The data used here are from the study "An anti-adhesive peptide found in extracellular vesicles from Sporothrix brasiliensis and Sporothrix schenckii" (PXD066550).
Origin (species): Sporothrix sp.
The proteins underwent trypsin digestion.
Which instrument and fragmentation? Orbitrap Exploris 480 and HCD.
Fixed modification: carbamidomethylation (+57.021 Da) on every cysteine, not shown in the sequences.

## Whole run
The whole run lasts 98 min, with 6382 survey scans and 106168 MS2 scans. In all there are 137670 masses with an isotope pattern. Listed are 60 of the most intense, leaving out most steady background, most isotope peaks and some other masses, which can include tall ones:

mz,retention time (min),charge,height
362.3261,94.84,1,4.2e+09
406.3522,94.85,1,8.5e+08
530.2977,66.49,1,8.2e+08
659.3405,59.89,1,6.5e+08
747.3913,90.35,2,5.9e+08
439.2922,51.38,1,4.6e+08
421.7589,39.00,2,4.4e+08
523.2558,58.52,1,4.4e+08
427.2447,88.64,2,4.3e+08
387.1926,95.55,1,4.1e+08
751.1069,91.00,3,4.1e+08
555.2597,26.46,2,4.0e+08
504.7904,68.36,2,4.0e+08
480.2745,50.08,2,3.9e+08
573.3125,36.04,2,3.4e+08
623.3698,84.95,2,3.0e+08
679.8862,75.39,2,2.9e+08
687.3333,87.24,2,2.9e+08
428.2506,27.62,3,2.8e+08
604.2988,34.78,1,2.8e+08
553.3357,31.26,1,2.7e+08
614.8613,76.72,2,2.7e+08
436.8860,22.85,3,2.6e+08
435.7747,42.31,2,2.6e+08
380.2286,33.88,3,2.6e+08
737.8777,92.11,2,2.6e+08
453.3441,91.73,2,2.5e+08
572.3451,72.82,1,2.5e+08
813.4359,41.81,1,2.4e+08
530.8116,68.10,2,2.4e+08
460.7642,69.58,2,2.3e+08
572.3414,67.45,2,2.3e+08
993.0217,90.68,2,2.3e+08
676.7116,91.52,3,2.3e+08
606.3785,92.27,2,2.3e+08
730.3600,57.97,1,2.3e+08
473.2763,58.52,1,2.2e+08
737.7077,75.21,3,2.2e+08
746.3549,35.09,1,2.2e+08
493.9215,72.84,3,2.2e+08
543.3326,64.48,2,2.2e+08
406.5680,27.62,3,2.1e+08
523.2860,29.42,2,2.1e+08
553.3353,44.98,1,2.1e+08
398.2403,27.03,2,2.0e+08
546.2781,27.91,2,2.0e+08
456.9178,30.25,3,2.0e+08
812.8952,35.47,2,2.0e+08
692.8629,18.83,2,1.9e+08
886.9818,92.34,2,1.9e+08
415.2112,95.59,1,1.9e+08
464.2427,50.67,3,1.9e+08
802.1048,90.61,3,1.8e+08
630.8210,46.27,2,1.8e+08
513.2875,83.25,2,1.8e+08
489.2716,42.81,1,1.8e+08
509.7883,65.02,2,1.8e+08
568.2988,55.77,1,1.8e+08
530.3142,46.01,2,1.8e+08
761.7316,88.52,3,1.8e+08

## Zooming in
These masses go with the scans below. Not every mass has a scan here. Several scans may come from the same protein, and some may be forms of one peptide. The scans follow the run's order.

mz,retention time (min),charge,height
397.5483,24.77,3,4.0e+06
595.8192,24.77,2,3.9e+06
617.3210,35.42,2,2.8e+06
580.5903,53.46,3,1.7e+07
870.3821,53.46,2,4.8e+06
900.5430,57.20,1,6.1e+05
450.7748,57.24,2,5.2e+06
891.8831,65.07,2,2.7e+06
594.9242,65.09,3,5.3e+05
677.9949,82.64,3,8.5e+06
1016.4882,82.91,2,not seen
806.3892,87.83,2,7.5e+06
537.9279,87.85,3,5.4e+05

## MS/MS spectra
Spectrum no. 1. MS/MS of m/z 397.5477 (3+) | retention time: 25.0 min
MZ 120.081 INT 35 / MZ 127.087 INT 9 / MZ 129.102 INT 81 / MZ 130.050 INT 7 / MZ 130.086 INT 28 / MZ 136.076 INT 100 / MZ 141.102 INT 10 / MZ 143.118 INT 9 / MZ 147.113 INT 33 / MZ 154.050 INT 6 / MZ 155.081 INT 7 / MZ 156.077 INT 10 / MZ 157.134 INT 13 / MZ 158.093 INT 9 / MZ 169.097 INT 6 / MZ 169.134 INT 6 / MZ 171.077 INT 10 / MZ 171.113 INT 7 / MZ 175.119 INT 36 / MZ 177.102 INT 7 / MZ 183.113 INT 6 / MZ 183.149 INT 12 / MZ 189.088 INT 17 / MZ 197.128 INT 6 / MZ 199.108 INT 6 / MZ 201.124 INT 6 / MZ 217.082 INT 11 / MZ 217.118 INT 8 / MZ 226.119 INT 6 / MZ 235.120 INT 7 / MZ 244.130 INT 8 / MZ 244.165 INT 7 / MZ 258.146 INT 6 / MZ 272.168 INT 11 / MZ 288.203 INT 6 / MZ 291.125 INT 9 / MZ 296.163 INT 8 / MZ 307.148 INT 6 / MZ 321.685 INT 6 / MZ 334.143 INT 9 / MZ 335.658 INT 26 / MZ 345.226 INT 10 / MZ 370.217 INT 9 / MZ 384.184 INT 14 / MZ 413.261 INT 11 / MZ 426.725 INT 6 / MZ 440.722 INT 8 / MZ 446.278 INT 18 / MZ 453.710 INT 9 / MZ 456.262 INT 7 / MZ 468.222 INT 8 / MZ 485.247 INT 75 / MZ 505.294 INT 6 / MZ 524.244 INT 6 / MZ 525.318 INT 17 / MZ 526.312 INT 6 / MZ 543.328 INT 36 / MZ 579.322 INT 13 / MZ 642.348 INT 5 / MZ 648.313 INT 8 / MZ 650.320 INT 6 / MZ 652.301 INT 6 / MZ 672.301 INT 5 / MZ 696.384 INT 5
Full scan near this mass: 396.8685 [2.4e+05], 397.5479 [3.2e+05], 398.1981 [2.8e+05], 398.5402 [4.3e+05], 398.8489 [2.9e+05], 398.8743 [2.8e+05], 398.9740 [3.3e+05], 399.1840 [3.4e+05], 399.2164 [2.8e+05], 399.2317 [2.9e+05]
Fragment annotation: 175.119: y1, 345.226: y3, 446.278: y4, 543.328: y5, 272.168: y5(2+), 370.217: b3, 485.247: b4, 648.313: b5, 158.093: y1-NH3, 525.318: y5-H2O, 120.081: b2-NH3(2+), 177.102: b3-NH3(2+), 468.222: b4-NH3, 143.118: AV-CO internal, 171.113: AV internal, 199.108: PT internal, 136.076: imm. Y
Match: RVNDYPTAVR, 0.99
Protein: Cytochrome c oxidase subunit 6, mitochondrial (COX6, A0ABP0APT6, Sporothrix eucalyptigena)

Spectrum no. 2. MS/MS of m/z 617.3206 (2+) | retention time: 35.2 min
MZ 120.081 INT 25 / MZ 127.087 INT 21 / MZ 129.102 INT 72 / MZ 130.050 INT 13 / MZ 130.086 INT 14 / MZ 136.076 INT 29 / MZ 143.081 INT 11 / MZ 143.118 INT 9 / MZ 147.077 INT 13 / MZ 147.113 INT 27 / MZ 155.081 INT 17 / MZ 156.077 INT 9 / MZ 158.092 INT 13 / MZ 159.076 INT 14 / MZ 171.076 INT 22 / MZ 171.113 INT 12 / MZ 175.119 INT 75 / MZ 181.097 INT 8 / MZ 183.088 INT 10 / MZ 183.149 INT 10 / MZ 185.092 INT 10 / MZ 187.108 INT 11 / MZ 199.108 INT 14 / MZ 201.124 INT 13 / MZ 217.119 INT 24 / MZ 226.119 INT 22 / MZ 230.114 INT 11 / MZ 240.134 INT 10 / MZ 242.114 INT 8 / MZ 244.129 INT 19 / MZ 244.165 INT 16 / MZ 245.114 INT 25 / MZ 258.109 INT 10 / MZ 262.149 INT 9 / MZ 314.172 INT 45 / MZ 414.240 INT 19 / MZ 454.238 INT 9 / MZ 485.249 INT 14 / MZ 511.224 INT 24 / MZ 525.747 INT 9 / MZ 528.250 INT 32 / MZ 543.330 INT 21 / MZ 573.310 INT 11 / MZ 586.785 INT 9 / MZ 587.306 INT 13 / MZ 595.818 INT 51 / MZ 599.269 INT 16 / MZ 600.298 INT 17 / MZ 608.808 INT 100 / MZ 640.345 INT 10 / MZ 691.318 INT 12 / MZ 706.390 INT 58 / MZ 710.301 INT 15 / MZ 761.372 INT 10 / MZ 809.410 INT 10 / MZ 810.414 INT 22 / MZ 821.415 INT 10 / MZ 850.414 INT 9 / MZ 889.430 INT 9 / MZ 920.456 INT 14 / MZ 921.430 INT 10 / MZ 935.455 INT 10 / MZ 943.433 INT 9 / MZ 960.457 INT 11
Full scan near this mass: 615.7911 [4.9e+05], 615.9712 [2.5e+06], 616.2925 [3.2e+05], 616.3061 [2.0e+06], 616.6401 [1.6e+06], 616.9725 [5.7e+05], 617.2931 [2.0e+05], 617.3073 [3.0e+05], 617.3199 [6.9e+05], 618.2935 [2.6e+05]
Compared with scan 1, this peptide measures about 43.01 Da heavier. Shared peaks include scan 1's y1 and y5. Shifted by that mass: that scan's b4 to 528.250, b5 to 691.318.
Fragment annotation: 175.119: y1, 543.330: y5, 706.390: y6, 821.415: y7, 935.455: y8, 528.250: b4, 691.318: b5, 889.430: b7, 960.457: b8, 158.092: y1-NH3, 511.224: b4-NH3, 943.433: b8-NH3, 608.808: prec-NH3(2+), 136.076: imm. Y
Match: (+43.01)-RVNDYPTAVR, 0.85
Protein: Cytochrome c oxidase subunit 6, mitochondrial (COX6, A0ABP0APT6, Sporothrix eucalyptigena)

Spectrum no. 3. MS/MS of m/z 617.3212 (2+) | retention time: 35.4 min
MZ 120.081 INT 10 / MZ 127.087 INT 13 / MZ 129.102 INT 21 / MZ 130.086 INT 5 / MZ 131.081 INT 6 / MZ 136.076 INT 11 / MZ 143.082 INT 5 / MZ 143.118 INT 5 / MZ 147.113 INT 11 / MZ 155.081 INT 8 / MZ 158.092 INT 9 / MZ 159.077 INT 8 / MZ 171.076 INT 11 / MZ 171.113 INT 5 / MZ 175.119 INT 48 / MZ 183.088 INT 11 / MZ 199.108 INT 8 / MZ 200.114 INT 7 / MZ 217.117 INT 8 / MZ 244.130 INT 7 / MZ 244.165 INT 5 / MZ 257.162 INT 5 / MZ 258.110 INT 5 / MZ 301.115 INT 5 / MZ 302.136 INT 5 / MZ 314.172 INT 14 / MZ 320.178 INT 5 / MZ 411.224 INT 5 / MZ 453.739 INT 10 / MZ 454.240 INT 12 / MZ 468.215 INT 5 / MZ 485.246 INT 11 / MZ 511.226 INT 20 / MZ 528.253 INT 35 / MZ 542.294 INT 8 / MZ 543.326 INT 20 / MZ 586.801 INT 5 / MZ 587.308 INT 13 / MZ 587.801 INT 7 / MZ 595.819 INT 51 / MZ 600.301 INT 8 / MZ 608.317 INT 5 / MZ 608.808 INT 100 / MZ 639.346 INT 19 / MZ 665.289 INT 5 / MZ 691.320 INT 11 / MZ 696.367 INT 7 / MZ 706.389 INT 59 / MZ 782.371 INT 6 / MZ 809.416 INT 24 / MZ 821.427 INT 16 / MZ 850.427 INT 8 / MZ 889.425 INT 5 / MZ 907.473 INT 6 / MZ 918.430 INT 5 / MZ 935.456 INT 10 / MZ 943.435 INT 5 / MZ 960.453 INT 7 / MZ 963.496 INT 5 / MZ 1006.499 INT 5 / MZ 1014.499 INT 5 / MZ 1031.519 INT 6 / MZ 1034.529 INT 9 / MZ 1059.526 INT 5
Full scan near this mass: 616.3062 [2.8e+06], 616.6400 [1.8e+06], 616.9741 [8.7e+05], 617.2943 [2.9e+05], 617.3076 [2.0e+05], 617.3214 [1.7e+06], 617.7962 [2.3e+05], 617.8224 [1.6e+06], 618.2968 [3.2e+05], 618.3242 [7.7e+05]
The same precursor as scan 2 and at about the same time. Shared peaks include that scan's b5, b7, b8, y1, y5, y6, y7 and y8.
Fragment annotation: 175.119: y1, 543.326: y5, 706.389: y6, 821.427: y7, 935.456: y8, 1034.529: y9, 200.114: b1, 528.253: b4, 691.320: b5, 889.425: b7, 960.453: b8, 1059.526: b9, 158.092: y1-NH3, 257.162: y2-NH3, 918.430: y8-NH3, 511.226: b4-NH3, 943.435: b8-NH3, 608.317: prec-H2O(2+), 608.808: prec-NH3(2+), 143.118: AV-CO internal, 171.113: AV internal, 199.108: PT internal, 136.076: imm. Y
Match: (+43.01)-RVNDYPTAVR, 0.85
Protein: Cytochrome c oxidase subunit 6, mitochondrial (COX6, A0ABP0APT6, Sporothrix eucalyptigena)

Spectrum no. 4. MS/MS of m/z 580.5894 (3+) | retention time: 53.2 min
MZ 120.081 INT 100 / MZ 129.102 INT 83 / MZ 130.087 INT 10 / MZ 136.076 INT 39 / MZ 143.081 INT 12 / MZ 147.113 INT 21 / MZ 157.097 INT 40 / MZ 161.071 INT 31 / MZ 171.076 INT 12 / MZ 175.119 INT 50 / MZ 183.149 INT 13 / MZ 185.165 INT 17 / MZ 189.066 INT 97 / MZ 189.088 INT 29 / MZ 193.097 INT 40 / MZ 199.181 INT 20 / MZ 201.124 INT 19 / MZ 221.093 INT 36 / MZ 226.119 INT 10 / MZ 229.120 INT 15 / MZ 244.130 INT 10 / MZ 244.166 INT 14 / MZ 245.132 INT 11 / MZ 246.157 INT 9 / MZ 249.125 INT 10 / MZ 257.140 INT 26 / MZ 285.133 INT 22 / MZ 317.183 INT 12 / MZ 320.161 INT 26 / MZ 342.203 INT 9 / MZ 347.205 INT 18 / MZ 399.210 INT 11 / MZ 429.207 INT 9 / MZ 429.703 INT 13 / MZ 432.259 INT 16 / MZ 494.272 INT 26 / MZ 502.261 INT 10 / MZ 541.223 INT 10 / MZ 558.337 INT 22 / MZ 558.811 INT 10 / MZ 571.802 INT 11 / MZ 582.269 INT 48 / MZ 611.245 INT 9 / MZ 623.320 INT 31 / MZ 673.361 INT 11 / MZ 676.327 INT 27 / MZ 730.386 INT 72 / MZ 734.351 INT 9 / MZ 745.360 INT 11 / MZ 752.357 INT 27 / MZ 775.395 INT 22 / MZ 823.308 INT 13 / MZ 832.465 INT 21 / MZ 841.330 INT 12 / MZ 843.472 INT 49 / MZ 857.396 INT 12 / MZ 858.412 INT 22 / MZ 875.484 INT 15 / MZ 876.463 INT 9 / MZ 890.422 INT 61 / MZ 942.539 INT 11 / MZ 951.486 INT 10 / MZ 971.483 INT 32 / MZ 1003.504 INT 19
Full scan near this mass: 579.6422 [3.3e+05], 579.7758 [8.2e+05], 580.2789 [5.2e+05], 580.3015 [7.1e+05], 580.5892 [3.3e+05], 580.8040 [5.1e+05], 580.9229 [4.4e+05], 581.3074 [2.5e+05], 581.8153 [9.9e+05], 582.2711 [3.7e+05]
Fragment annotation: 175.119: y1, 246.157: y2, 347.205: y3, 494.272: y4, 623.320: y5, 752.357: y6, 611.245: b5, 841.330: b7, 734.351: y6-H2O, 189.088: a2, 320.161: FTA internal, 120.081: imm. F
Match: SEHQEETFEEFTAR, 0.99
Protein: Cytochrome c oxidase subunit 6, mitochondrial (COX6, A0ABP0APT6, Sporothrix eucalyptigena)

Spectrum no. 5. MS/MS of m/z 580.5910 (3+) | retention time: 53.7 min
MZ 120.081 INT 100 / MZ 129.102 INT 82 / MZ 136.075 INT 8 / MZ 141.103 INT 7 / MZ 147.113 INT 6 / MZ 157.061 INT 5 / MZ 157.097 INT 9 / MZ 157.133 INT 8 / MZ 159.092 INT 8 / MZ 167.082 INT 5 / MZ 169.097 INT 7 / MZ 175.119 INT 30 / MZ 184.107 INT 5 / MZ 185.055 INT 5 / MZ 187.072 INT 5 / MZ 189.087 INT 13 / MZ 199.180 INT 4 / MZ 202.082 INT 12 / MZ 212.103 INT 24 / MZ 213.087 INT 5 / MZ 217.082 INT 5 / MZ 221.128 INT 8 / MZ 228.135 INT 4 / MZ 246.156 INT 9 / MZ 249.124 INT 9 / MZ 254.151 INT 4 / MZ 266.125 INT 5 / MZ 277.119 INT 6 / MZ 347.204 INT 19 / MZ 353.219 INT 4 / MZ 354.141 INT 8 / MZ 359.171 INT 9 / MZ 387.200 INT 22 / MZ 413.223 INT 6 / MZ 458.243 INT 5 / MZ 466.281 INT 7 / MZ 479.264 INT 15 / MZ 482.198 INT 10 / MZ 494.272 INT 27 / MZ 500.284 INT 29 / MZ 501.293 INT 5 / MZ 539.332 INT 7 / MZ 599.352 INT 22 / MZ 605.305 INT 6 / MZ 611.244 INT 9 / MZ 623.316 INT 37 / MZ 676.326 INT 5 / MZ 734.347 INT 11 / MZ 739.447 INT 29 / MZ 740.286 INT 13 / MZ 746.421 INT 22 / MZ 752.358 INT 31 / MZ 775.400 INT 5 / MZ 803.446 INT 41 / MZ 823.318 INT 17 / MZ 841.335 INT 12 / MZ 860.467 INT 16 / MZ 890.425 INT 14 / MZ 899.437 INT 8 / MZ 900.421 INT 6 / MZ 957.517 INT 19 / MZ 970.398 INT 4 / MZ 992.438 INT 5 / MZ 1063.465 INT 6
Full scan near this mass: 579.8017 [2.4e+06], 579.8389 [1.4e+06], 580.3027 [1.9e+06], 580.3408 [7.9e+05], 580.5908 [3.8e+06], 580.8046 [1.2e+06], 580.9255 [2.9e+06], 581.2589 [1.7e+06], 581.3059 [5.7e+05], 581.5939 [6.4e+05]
The same precursor as scan 4. Shared peaks include scan 4's b5, b7, y1, y2, y3, y4, y5 and y6.
Fragment annotation: 175.119: y1, 246.156: y2, 347.204: y3, 494.272: y4, 623.316: y5, 752.358: y6, 217.082: b2, 354.141: b3, 482.198: b4, 611.244: b5, 740.286: b6, 841.335: b7, 605.305: y5-H2O, 734.347: y6-H2O, 823.318: b7-H2O, 970.398: b8-H2O, 189.087: a2, 221.128: TF-CO internal, 249.124: TF internal, 266.125: HQ internal, 277.119: FE internal, 120.081: imm. F
Match: SEHQEETFEEFTAR, 0.99
Protein: Cytochrome c oxidase subunit 6, mitochondrial (COX6, A0ABP0APT6, Sporothrix eucalyptigena)

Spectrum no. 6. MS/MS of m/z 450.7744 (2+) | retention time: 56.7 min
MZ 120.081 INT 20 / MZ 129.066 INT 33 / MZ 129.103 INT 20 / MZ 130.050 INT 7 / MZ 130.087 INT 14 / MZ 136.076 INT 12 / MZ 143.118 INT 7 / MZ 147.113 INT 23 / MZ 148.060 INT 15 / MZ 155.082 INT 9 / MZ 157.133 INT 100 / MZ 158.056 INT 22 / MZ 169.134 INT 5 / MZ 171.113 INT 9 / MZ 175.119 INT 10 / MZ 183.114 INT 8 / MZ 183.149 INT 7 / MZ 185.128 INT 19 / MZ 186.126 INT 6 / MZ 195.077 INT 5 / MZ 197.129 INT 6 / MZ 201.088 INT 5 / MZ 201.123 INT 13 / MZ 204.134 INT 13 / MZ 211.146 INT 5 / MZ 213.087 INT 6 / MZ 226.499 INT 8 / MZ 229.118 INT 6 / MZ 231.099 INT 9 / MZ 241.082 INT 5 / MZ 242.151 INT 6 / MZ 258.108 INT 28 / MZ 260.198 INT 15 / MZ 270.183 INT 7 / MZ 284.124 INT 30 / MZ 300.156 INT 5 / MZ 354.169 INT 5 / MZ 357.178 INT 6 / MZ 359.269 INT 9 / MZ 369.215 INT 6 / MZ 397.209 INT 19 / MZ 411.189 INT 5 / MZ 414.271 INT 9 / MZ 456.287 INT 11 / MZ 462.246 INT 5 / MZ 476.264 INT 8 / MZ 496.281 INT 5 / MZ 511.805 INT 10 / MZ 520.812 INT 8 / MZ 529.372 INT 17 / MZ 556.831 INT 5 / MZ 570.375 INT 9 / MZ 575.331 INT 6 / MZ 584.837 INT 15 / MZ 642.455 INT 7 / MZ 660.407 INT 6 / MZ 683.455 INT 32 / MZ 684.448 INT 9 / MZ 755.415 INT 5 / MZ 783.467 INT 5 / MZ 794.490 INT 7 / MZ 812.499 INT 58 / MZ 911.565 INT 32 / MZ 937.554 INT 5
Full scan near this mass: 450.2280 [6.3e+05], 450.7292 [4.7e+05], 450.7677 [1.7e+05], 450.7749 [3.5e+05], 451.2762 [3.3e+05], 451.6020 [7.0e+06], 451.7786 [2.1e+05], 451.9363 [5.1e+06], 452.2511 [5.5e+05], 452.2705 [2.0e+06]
Fragment annotation: 147.113: y1, 260.198: y2, 359.269: y3, 529.372: y5, 642.455: y6, 129.103: y1-H2O, 130.087: y1-NH3, 241.082: b2-H2O, 354.169: b3-H2O, 411.189: b4-H2O, 231.099: a2
Match: EELGIVLK, 0.90
Protein: Cytochrome c oxidase subunit 6, mitochondrial (COX6, A0ABP0APT6, Sporothrix eucalyptigena)
Looks chimeric with: ALGAEVELRPLGK/3 at m/z 451.60, with 185.128: b2, 204.134: y2, 242.151: b3, 414.271: y4, 570.375: y5, 683.455: y6, 812.499: y7, 911.565: y8

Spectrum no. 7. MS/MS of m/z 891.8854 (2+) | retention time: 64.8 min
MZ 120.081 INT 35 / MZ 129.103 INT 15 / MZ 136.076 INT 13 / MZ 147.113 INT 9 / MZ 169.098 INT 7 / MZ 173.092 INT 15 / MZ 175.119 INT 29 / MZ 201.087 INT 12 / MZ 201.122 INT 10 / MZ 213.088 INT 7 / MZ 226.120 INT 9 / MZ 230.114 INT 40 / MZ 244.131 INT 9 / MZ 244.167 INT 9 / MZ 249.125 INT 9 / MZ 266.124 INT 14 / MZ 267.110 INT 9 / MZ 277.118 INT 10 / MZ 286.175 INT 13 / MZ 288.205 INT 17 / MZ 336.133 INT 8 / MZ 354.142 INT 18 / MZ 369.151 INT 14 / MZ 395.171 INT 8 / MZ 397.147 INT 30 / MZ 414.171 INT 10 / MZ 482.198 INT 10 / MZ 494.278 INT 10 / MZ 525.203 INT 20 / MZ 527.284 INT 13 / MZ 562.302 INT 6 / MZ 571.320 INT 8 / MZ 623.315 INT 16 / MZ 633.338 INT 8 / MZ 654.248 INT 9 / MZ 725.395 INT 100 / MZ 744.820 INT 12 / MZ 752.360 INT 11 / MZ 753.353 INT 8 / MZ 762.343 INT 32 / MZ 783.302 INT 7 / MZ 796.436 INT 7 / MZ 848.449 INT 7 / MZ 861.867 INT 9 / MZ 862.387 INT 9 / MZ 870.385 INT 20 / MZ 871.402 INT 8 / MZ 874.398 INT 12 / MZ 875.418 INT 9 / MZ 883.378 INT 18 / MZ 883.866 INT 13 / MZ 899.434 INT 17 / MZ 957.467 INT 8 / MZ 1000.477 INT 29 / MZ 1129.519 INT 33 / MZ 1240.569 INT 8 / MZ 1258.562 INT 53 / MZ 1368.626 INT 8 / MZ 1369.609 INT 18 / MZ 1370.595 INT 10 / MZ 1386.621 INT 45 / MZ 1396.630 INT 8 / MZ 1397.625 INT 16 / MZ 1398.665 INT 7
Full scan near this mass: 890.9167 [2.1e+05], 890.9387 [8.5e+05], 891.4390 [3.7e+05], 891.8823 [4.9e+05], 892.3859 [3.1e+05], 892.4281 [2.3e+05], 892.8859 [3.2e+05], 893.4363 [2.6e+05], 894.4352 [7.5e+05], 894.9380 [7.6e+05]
Against scan 5, this peptide measures about 43.01 Da heavier. The peaks in common include scan 5's y1, y4, y5 and y6. Shifted by that mass: scan 5's b3 to 397.147, b4 to 525.203, b5 to 654.248, b6 to 783.302.
Fragment annotation: 175.119: y1, 494.278: y4, 623.315: y5, 752.360: y6, 899.434: y7, 1000.477: y8, 1129.519: y9, 1258.562: y10, 1386.621: y11, 762.343: y12(2+), 397.147: b3, 525.203: b4, 654.248: b5, 783.302: b6, 1368.626: y11-H2O, 1369.609: y11-NH3, 369.151: a3, 883.378: prec-NH3(2+), 173.092: TA internal, 249.125: TF internal, 266.124: HQ internal, 267.110: EH internal, 277.118: FE internal, 395.171: EHQ internal, 120.081: imm. F
Match: (+43.01)-SEHQEETFEEFTAR, 0.85
Protein: Cytochrome c oxidase subunit 6, mitochondrial (COX6, A0ABP0APT6, Sporothrix eucalyptigena)

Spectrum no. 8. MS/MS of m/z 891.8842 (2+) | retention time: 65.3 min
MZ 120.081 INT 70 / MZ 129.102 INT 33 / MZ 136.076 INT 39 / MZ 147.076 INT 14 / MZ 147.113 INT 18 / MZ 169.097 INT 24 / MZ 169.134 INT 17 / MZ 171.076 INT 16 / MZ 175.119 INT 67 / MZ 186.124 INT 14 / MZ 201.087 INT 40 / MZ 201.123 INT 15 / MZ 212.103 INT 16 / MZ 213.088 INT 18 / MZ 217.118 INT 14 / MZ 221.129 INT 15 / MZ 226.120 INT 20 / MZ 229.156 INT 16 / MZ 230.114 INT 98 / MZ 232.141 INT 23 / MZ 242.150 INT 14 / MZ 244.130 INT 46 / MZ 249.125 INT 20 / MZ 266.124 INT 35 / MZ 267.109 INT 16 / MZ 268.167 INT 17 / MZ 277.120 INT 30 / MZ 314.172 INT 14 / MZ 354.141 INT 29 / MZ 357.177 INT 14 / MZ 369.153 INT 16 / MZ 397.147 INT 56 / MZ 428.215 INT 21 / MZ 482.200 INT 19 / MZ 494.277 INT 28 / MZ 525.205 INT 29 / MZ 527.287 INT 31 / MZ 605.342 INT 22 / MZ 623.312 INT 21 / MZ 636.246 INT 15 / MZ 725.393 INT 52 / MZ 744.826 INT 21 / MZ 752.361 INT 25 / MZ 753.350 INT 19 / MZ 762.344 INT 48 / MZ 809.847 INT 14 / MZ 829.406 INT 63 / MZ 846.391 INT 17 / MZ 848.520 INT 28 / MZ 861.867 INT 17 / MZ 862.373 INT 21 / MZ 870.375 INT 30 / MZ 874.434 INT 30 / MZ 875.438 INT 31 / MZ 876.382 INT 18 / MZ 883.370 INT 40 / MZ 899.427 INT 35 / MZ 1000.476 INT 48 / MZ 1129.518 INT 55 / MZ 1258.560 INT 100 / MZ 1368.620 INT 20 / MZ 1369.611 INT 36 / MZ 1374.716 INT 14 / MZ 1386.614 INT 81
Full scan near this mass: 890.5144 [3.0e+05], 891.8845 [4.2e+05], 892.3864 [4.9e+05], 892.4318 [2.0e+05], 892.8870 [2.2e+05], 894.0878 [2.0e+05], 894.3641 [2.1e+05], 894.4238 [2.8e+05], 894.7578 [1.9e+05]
The same precursor as scan 7. Shared peaks include that scan's y5, y6, y7, y8, y9, y10, y11 and y12(2+).
Fragment annotation: 175.119: y1, 494.277: y4, 623.312: y5, 752.361: y6, 899.427: y7, 1000.476: y8, 1129.518: y9, 1258.560: y10, 1386.614: y11, 762.344: y12(2+), 397.147: b3, 525.205: b4, 1368.620: y11-H2O, 369.153: a3, 883.370: prec-NH3(2+), 221.129: TF-CO internal, 249.125: TF internal, 266.124: HQ internal, 267.109: EH internal, 277.120: FE internal, 120.081: imm. F
Match: (+43.01)-SEHQEETFEEFTAR, 0.85
Protein: Cytochrome c oxidase subunit 6, mitochondrial (COX6, A0ABP0APT6, Sporothrix eucalyptigena)

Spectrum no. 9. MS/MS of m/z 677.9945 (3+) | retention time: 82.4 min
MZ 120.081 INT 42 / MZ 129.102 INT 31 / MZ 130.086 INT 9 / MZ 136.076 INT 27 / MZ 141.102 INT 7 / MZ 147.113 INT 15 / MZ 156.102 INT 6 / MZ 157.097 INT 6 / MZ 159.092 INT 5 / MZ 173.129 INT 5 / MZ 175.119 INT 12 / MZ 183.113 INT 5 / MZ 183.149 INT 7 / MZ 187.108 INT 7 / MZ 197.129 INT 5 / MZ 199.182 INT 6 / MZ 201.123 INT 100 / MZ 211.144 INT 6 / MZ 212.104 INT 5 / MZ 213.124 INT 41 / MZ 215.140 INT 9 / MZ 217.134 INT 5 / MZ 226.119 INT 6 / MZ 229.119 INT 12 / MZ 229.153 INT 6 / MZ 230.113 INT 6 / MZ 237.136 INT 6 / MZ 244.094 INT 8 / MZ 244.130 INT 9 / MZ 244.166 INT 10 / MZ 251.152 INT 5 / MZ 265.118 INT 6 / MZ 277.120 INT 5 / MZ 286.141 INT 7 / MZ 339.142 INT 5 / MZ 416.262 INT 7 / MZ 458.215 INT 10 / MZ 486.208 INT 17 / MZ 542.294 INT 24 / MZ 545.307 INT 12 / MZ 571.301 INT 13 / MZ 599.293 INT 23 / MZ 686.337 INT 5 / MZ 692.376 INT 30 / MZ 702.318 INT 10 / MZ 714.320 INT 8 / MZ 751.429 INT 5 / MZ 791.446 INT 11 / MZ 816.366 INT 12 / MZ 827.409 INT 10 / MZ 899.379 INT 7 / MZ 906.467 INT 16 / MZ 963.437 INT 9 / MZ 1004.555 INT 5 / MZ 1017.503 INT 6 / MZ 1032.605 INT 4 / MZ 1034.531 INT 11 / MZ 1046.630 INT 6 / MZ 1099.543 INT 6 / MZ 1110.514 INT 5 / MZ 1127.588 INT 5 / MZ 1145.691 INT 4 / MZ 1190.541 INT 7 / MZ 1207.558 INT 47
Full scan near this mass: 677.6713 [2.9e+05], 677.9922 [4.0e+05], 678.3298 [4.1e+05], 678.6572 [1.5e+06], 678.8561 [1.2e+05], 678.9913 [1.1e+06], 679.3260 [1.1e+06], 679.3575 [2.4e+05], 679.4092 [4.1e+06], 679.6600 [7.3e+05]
Fragment annotation: 175.119: y1, 416.262: y3, 545.307: y4, 692.376: y5, 791.446: y6, 906.467: y7, 1034.531: y8, 899.379: b7, 1017.503: y8-NH3, 265.118: a2, 120.081: imm. F, 136.076: imm. Y
Match: YEKEFDSVQDVFELQR, 0.99
Protein: Cytochrome c oxidase subunit 6, mitochondrial (COX6, A0ABP0APT6, Sporothrix eucalyptigena)
Looks chimeric with: DIGYQHIPFFNCPNSPK/3 at m/z 678.66, with 147.113: y1, 229.119: b2, 244.166: y2, 286.141: b3, 542.294: y5, 714.320: b6, 816.366: y7, 827.409: b7, 963.437: y8, 1110.514: y9, 1207.558: y10

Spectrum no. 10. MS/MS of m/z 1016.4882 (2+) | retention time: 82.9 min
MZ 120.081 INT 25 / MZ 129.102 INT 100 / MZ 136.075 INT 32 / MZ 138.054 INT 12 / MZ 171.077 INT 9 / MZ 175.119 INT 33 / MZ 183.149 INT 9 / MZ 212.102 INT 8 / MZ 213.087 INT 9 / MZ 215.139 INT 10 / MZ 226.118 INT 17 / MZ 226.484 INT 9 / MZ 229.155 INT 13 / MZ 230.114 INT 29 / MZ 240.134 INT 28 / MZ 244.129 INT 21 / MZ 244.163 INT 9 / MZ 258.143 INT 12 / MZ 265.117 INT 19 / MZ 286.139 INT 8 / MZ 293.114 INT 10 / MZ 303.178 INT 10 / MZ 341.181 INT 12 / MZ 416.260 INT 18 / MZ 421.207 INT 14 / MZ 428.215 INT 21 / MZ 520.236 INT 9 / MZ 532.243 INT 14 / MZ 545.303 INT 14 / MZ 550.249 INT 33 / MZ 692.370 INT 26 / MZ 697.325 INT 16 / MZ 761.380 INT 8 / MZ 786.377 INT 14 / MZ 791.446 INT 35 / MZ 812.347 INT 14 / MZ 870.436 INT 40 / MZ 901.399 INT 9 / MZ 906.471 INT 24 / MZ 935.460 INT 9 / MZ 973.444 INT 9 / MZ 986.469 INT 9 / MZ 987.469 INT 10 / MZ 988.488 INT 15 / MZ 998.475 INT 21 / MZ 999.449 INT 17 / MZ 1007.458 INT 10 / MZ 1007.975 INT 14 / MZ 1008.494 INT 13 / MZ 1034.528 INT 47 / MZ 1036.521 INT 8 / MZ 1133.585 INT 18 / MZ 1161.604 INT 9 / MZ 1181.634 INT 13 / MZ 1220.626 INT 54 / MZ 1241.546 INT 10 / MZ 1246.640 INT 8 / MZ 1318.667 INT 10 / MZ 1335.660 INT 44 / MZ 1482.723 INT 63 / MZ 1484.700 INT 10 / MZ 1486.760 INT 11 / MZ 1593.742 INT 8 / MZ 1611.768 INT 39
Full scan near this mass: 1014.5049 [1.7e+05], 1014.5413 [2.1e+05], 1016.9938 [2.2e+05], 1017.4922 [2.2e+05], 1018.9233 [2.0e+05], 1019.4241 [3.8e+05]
The same neutral mass as scan 9, at another charge. Recurring here: that scan's y1, y3, y4, y5, y6, y7 and y8.
Fragment annotation: 175.119: y1, 303.178: y2, 416.260: y3, 545.303: y4, 692.370: y5, 791.446: y6, 906.471: y7, 1034.528: y8, 1133.585: y9, 1220.626: y10, 1335.660: y11, 1482.723: y12, 1611.768: y13, 870.436: y14(2+), 293.114: b2, 421.207: b3, 550.249: b4, 697.325: b5, 812.347: b6, 1241.546: b10, 1593.742: y13-H2O, 532.243: b4-H2O, 265.117: a2, 1007.975: prec-NH3(2+), 240.134: EK-H2O internal, 258.143: EK internal, 120.081: imm. F, 136.075: imm. Y
Match: YEKEFDSVQDVFELQR, 0.99
Protein: Cytochrome c oxidase subunit 6, mitochondrial (COX6, A0ABP0APT6, Sporothrix eucalyptigena)

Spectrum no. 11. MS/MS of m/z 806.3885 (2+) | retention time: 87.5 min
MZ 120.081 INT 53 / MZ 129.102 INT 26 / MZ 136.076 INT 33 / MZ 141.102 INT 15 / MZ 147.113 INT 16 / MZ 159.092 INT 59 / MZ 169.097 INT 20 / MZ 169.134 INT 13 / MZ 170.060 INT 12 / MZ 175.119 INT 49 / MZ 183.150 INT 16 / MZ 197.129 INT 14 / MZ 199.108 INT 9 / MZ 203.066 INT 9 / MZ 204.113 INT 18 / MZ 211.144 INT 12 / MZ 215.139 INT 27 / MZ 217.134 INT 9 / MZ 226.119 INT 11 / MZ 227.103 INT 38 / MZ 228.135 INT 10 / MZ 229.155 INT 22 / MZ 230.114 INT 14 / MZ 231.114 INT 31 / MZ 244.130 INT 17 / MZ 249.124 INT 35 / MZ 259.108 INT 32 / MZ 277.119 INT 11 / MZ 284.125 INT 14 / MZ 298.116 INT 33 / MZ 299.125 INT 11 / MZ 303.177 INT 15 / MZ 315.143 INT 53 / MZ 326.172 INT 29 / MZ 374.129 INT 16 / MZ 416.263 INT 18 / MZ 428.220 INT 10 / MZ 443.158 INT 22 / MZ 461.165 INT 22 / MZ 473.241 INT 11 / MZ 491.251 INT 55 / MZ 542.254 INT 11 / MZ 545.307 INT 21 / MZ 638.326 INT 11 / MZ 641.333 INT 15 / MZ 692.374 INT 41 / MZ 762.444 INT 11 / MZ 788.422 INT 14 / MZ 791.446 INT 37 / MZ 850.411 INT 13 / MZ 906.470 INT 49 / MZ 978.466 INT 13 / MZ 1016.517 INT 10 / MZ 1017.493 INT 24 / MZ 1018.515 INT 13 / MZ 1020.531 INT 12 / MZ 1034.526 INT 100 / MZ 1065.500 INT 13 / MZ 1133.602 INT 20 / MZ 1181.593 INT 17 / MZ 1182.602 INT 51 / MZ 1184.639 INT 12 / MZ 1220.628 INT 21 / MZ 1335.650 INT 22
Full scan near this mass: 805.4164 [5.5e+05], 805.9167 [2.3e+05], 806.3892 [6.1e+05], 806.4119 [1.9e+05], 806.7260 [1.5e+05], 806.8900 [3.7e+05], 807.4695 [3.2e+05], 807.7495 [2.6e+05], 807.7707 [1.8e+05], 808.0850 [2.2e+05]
Compared with scan 9, this peptide measures about 420.20 Da lighter. Recurring here: that scan's y1, y3, y4, y5, y6, y7 and y8.
Fragment annotation: 175.119: y1, 303.177: y2, 416.263: y3, 545.307: y4, 692.374: y5, 791.446: y6, 906.470: y7, 1034.526: y8, 1133.602: y9, 1220.628: y10, 1335.650: y11, 277.119: b2, 1016.517: y8-H2O, 1017.493: y8-NH3, 259.108: b2-H2O, 461.165: b4-H2O, 249.124: a2, 203.066: DS internal, 228.135: VQ internal, 120.081: imm. F
Match: EFDSVQDVFELQR, 0.99
Protein: Cytochrome c oxidase subunit 6, mitochondrial (COX6, A0ABP0APT6, Sporothrix eucalyptigena)

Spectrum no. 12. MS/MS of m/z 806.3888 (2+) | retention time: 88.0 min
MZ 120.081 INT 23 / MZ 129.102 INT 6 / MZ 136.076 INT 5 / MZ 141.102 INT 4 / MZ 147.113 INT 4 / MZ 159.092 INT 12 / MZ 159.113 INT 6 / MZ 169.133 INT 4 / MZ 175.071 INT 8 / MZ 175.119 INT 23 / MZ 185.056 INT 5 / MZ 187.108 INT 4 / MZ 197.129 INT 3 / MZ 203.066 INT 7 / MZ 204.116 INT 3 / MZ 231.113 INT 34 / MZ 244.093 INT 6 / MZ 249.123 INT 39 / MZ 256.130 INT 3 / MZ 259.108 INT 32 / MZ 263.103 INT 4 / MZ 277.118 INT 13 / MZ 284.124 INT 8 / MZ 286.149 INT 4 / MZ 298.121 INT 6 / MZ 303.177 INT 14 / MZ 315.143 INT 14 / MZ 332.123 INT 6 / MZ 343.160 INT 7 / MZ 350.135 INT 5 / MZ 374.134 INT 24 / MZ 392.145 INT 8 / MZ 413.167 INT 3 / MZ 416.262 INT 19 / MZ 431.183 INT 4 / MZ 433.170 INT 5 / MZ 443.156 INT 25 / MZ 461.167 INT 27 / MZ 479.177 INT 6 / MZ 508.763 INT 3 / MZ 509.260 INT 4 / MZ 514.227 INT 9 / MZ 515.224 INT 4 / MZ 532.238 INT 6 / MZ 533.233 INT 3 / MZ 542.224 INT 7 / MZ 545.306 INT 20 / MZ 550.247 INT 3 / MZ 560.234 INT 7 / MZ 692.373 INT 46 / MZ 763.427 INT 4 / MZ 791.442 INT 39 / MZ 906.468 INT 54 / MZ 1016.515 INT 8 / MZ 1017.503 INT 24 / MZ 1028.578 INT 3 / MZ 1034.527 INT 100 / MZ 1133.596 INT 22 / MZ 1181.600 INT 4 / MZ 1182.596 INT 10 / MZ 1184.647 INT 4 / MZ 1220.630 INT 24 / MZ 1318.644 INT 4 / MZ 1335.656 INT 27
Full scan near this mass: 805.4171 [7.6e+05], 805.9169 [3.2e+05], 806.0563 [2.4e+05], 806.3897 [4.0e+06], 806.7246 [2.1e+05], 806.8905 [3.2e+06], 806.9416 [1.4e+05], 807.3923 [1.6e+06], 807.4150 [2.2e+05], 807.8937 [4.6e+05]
The same precursor as scan 11. Shared peaks include scan 11's y4, y5, y6, y7, y8, y9, y10 and y11.
Fragment annotation: 175.119: y1, 303.177: y2, 416.262: y3, 545.306: y4, 692.373: y5, 791.442: y6, 906.468: y7, 1034.527: y8, 1133.596: y9, 1220.630: y10, 1335.656: y11, 277.118: b2, 392.145: b3, 479.177: b4, 286.149: y2-NH3, 1016.515: y8-H2O, 1017.503: y8-NH3, 508.763: y8-H2O(2+), 259.108: b2-H2O, 374.134: b3-H2O, 461.167: b4-H2O, 560.234: b5-H2O, 249.123: a2, 159.113: SV-CO internal, 175.071: DS-CO internal, 185.056: DS-H2O internal, 187.108: SV internal, 203.066: DS internal, 244.093: QD internal, 263.103: FD internal, 332.123: FDS-H2O internal, 343.160: VQD internal, 350.135: FDS internal, 120.081: imm. F, 509.260: y8-H2O(2+) M+1
Match: EFDSVQDVFELQR, 0.99
Protein: Cytochrome c oxidase subunit 6, mitochondrial (COX6, A0ABP0APT6, Sporothrix eucalyptigena)

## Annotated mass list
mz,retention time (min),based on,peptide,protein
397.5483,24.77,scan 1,RVNDYPTAVR,COX6
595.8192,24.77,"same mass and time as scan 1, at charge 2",RVNDYPTAVR,COX6
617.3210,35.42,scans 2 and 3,(+43.01)-RVNDYPTAVR,COX6
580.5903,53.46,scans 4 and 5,SEHQEETFEEFTAR,COX6
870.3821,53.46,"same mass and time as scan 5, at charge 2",SEHQEETFEEFTAR,COX6
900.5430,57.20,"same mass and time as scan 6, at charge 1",EELGIVLK,COX6
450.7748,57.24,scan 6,EELGIVLK,COX6
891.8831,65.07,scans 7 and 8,(+43.01)-SEHQEETFEEFTAR,COX6
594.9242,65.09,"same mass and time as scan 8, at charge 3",(+43.01)-SEHQEETFEEFTAR,COX6
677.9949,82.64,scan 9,YEKEFDSVQDVFELQR,COX6
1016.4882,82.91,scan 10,YEKEFDSVQDVFELQR,COX6
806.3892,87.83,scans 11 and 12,EFDSVQDVFELQR,COX6
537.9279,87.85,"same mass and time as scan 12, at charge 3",EFDSVQDVFELQR,COX6

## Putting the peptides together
- Scans 1, 2, 3, 4, 5, 6, 7, 8, 9, 10, 11 and 12: 5 peptides of Cytochrome c oxidase subunit 6, mitochondrial (COX6, A0ABP0APT6, Sporothrix eucalyptigena). These scans cover residues 43-72, 98-107 and 134-141 of its 150 residues.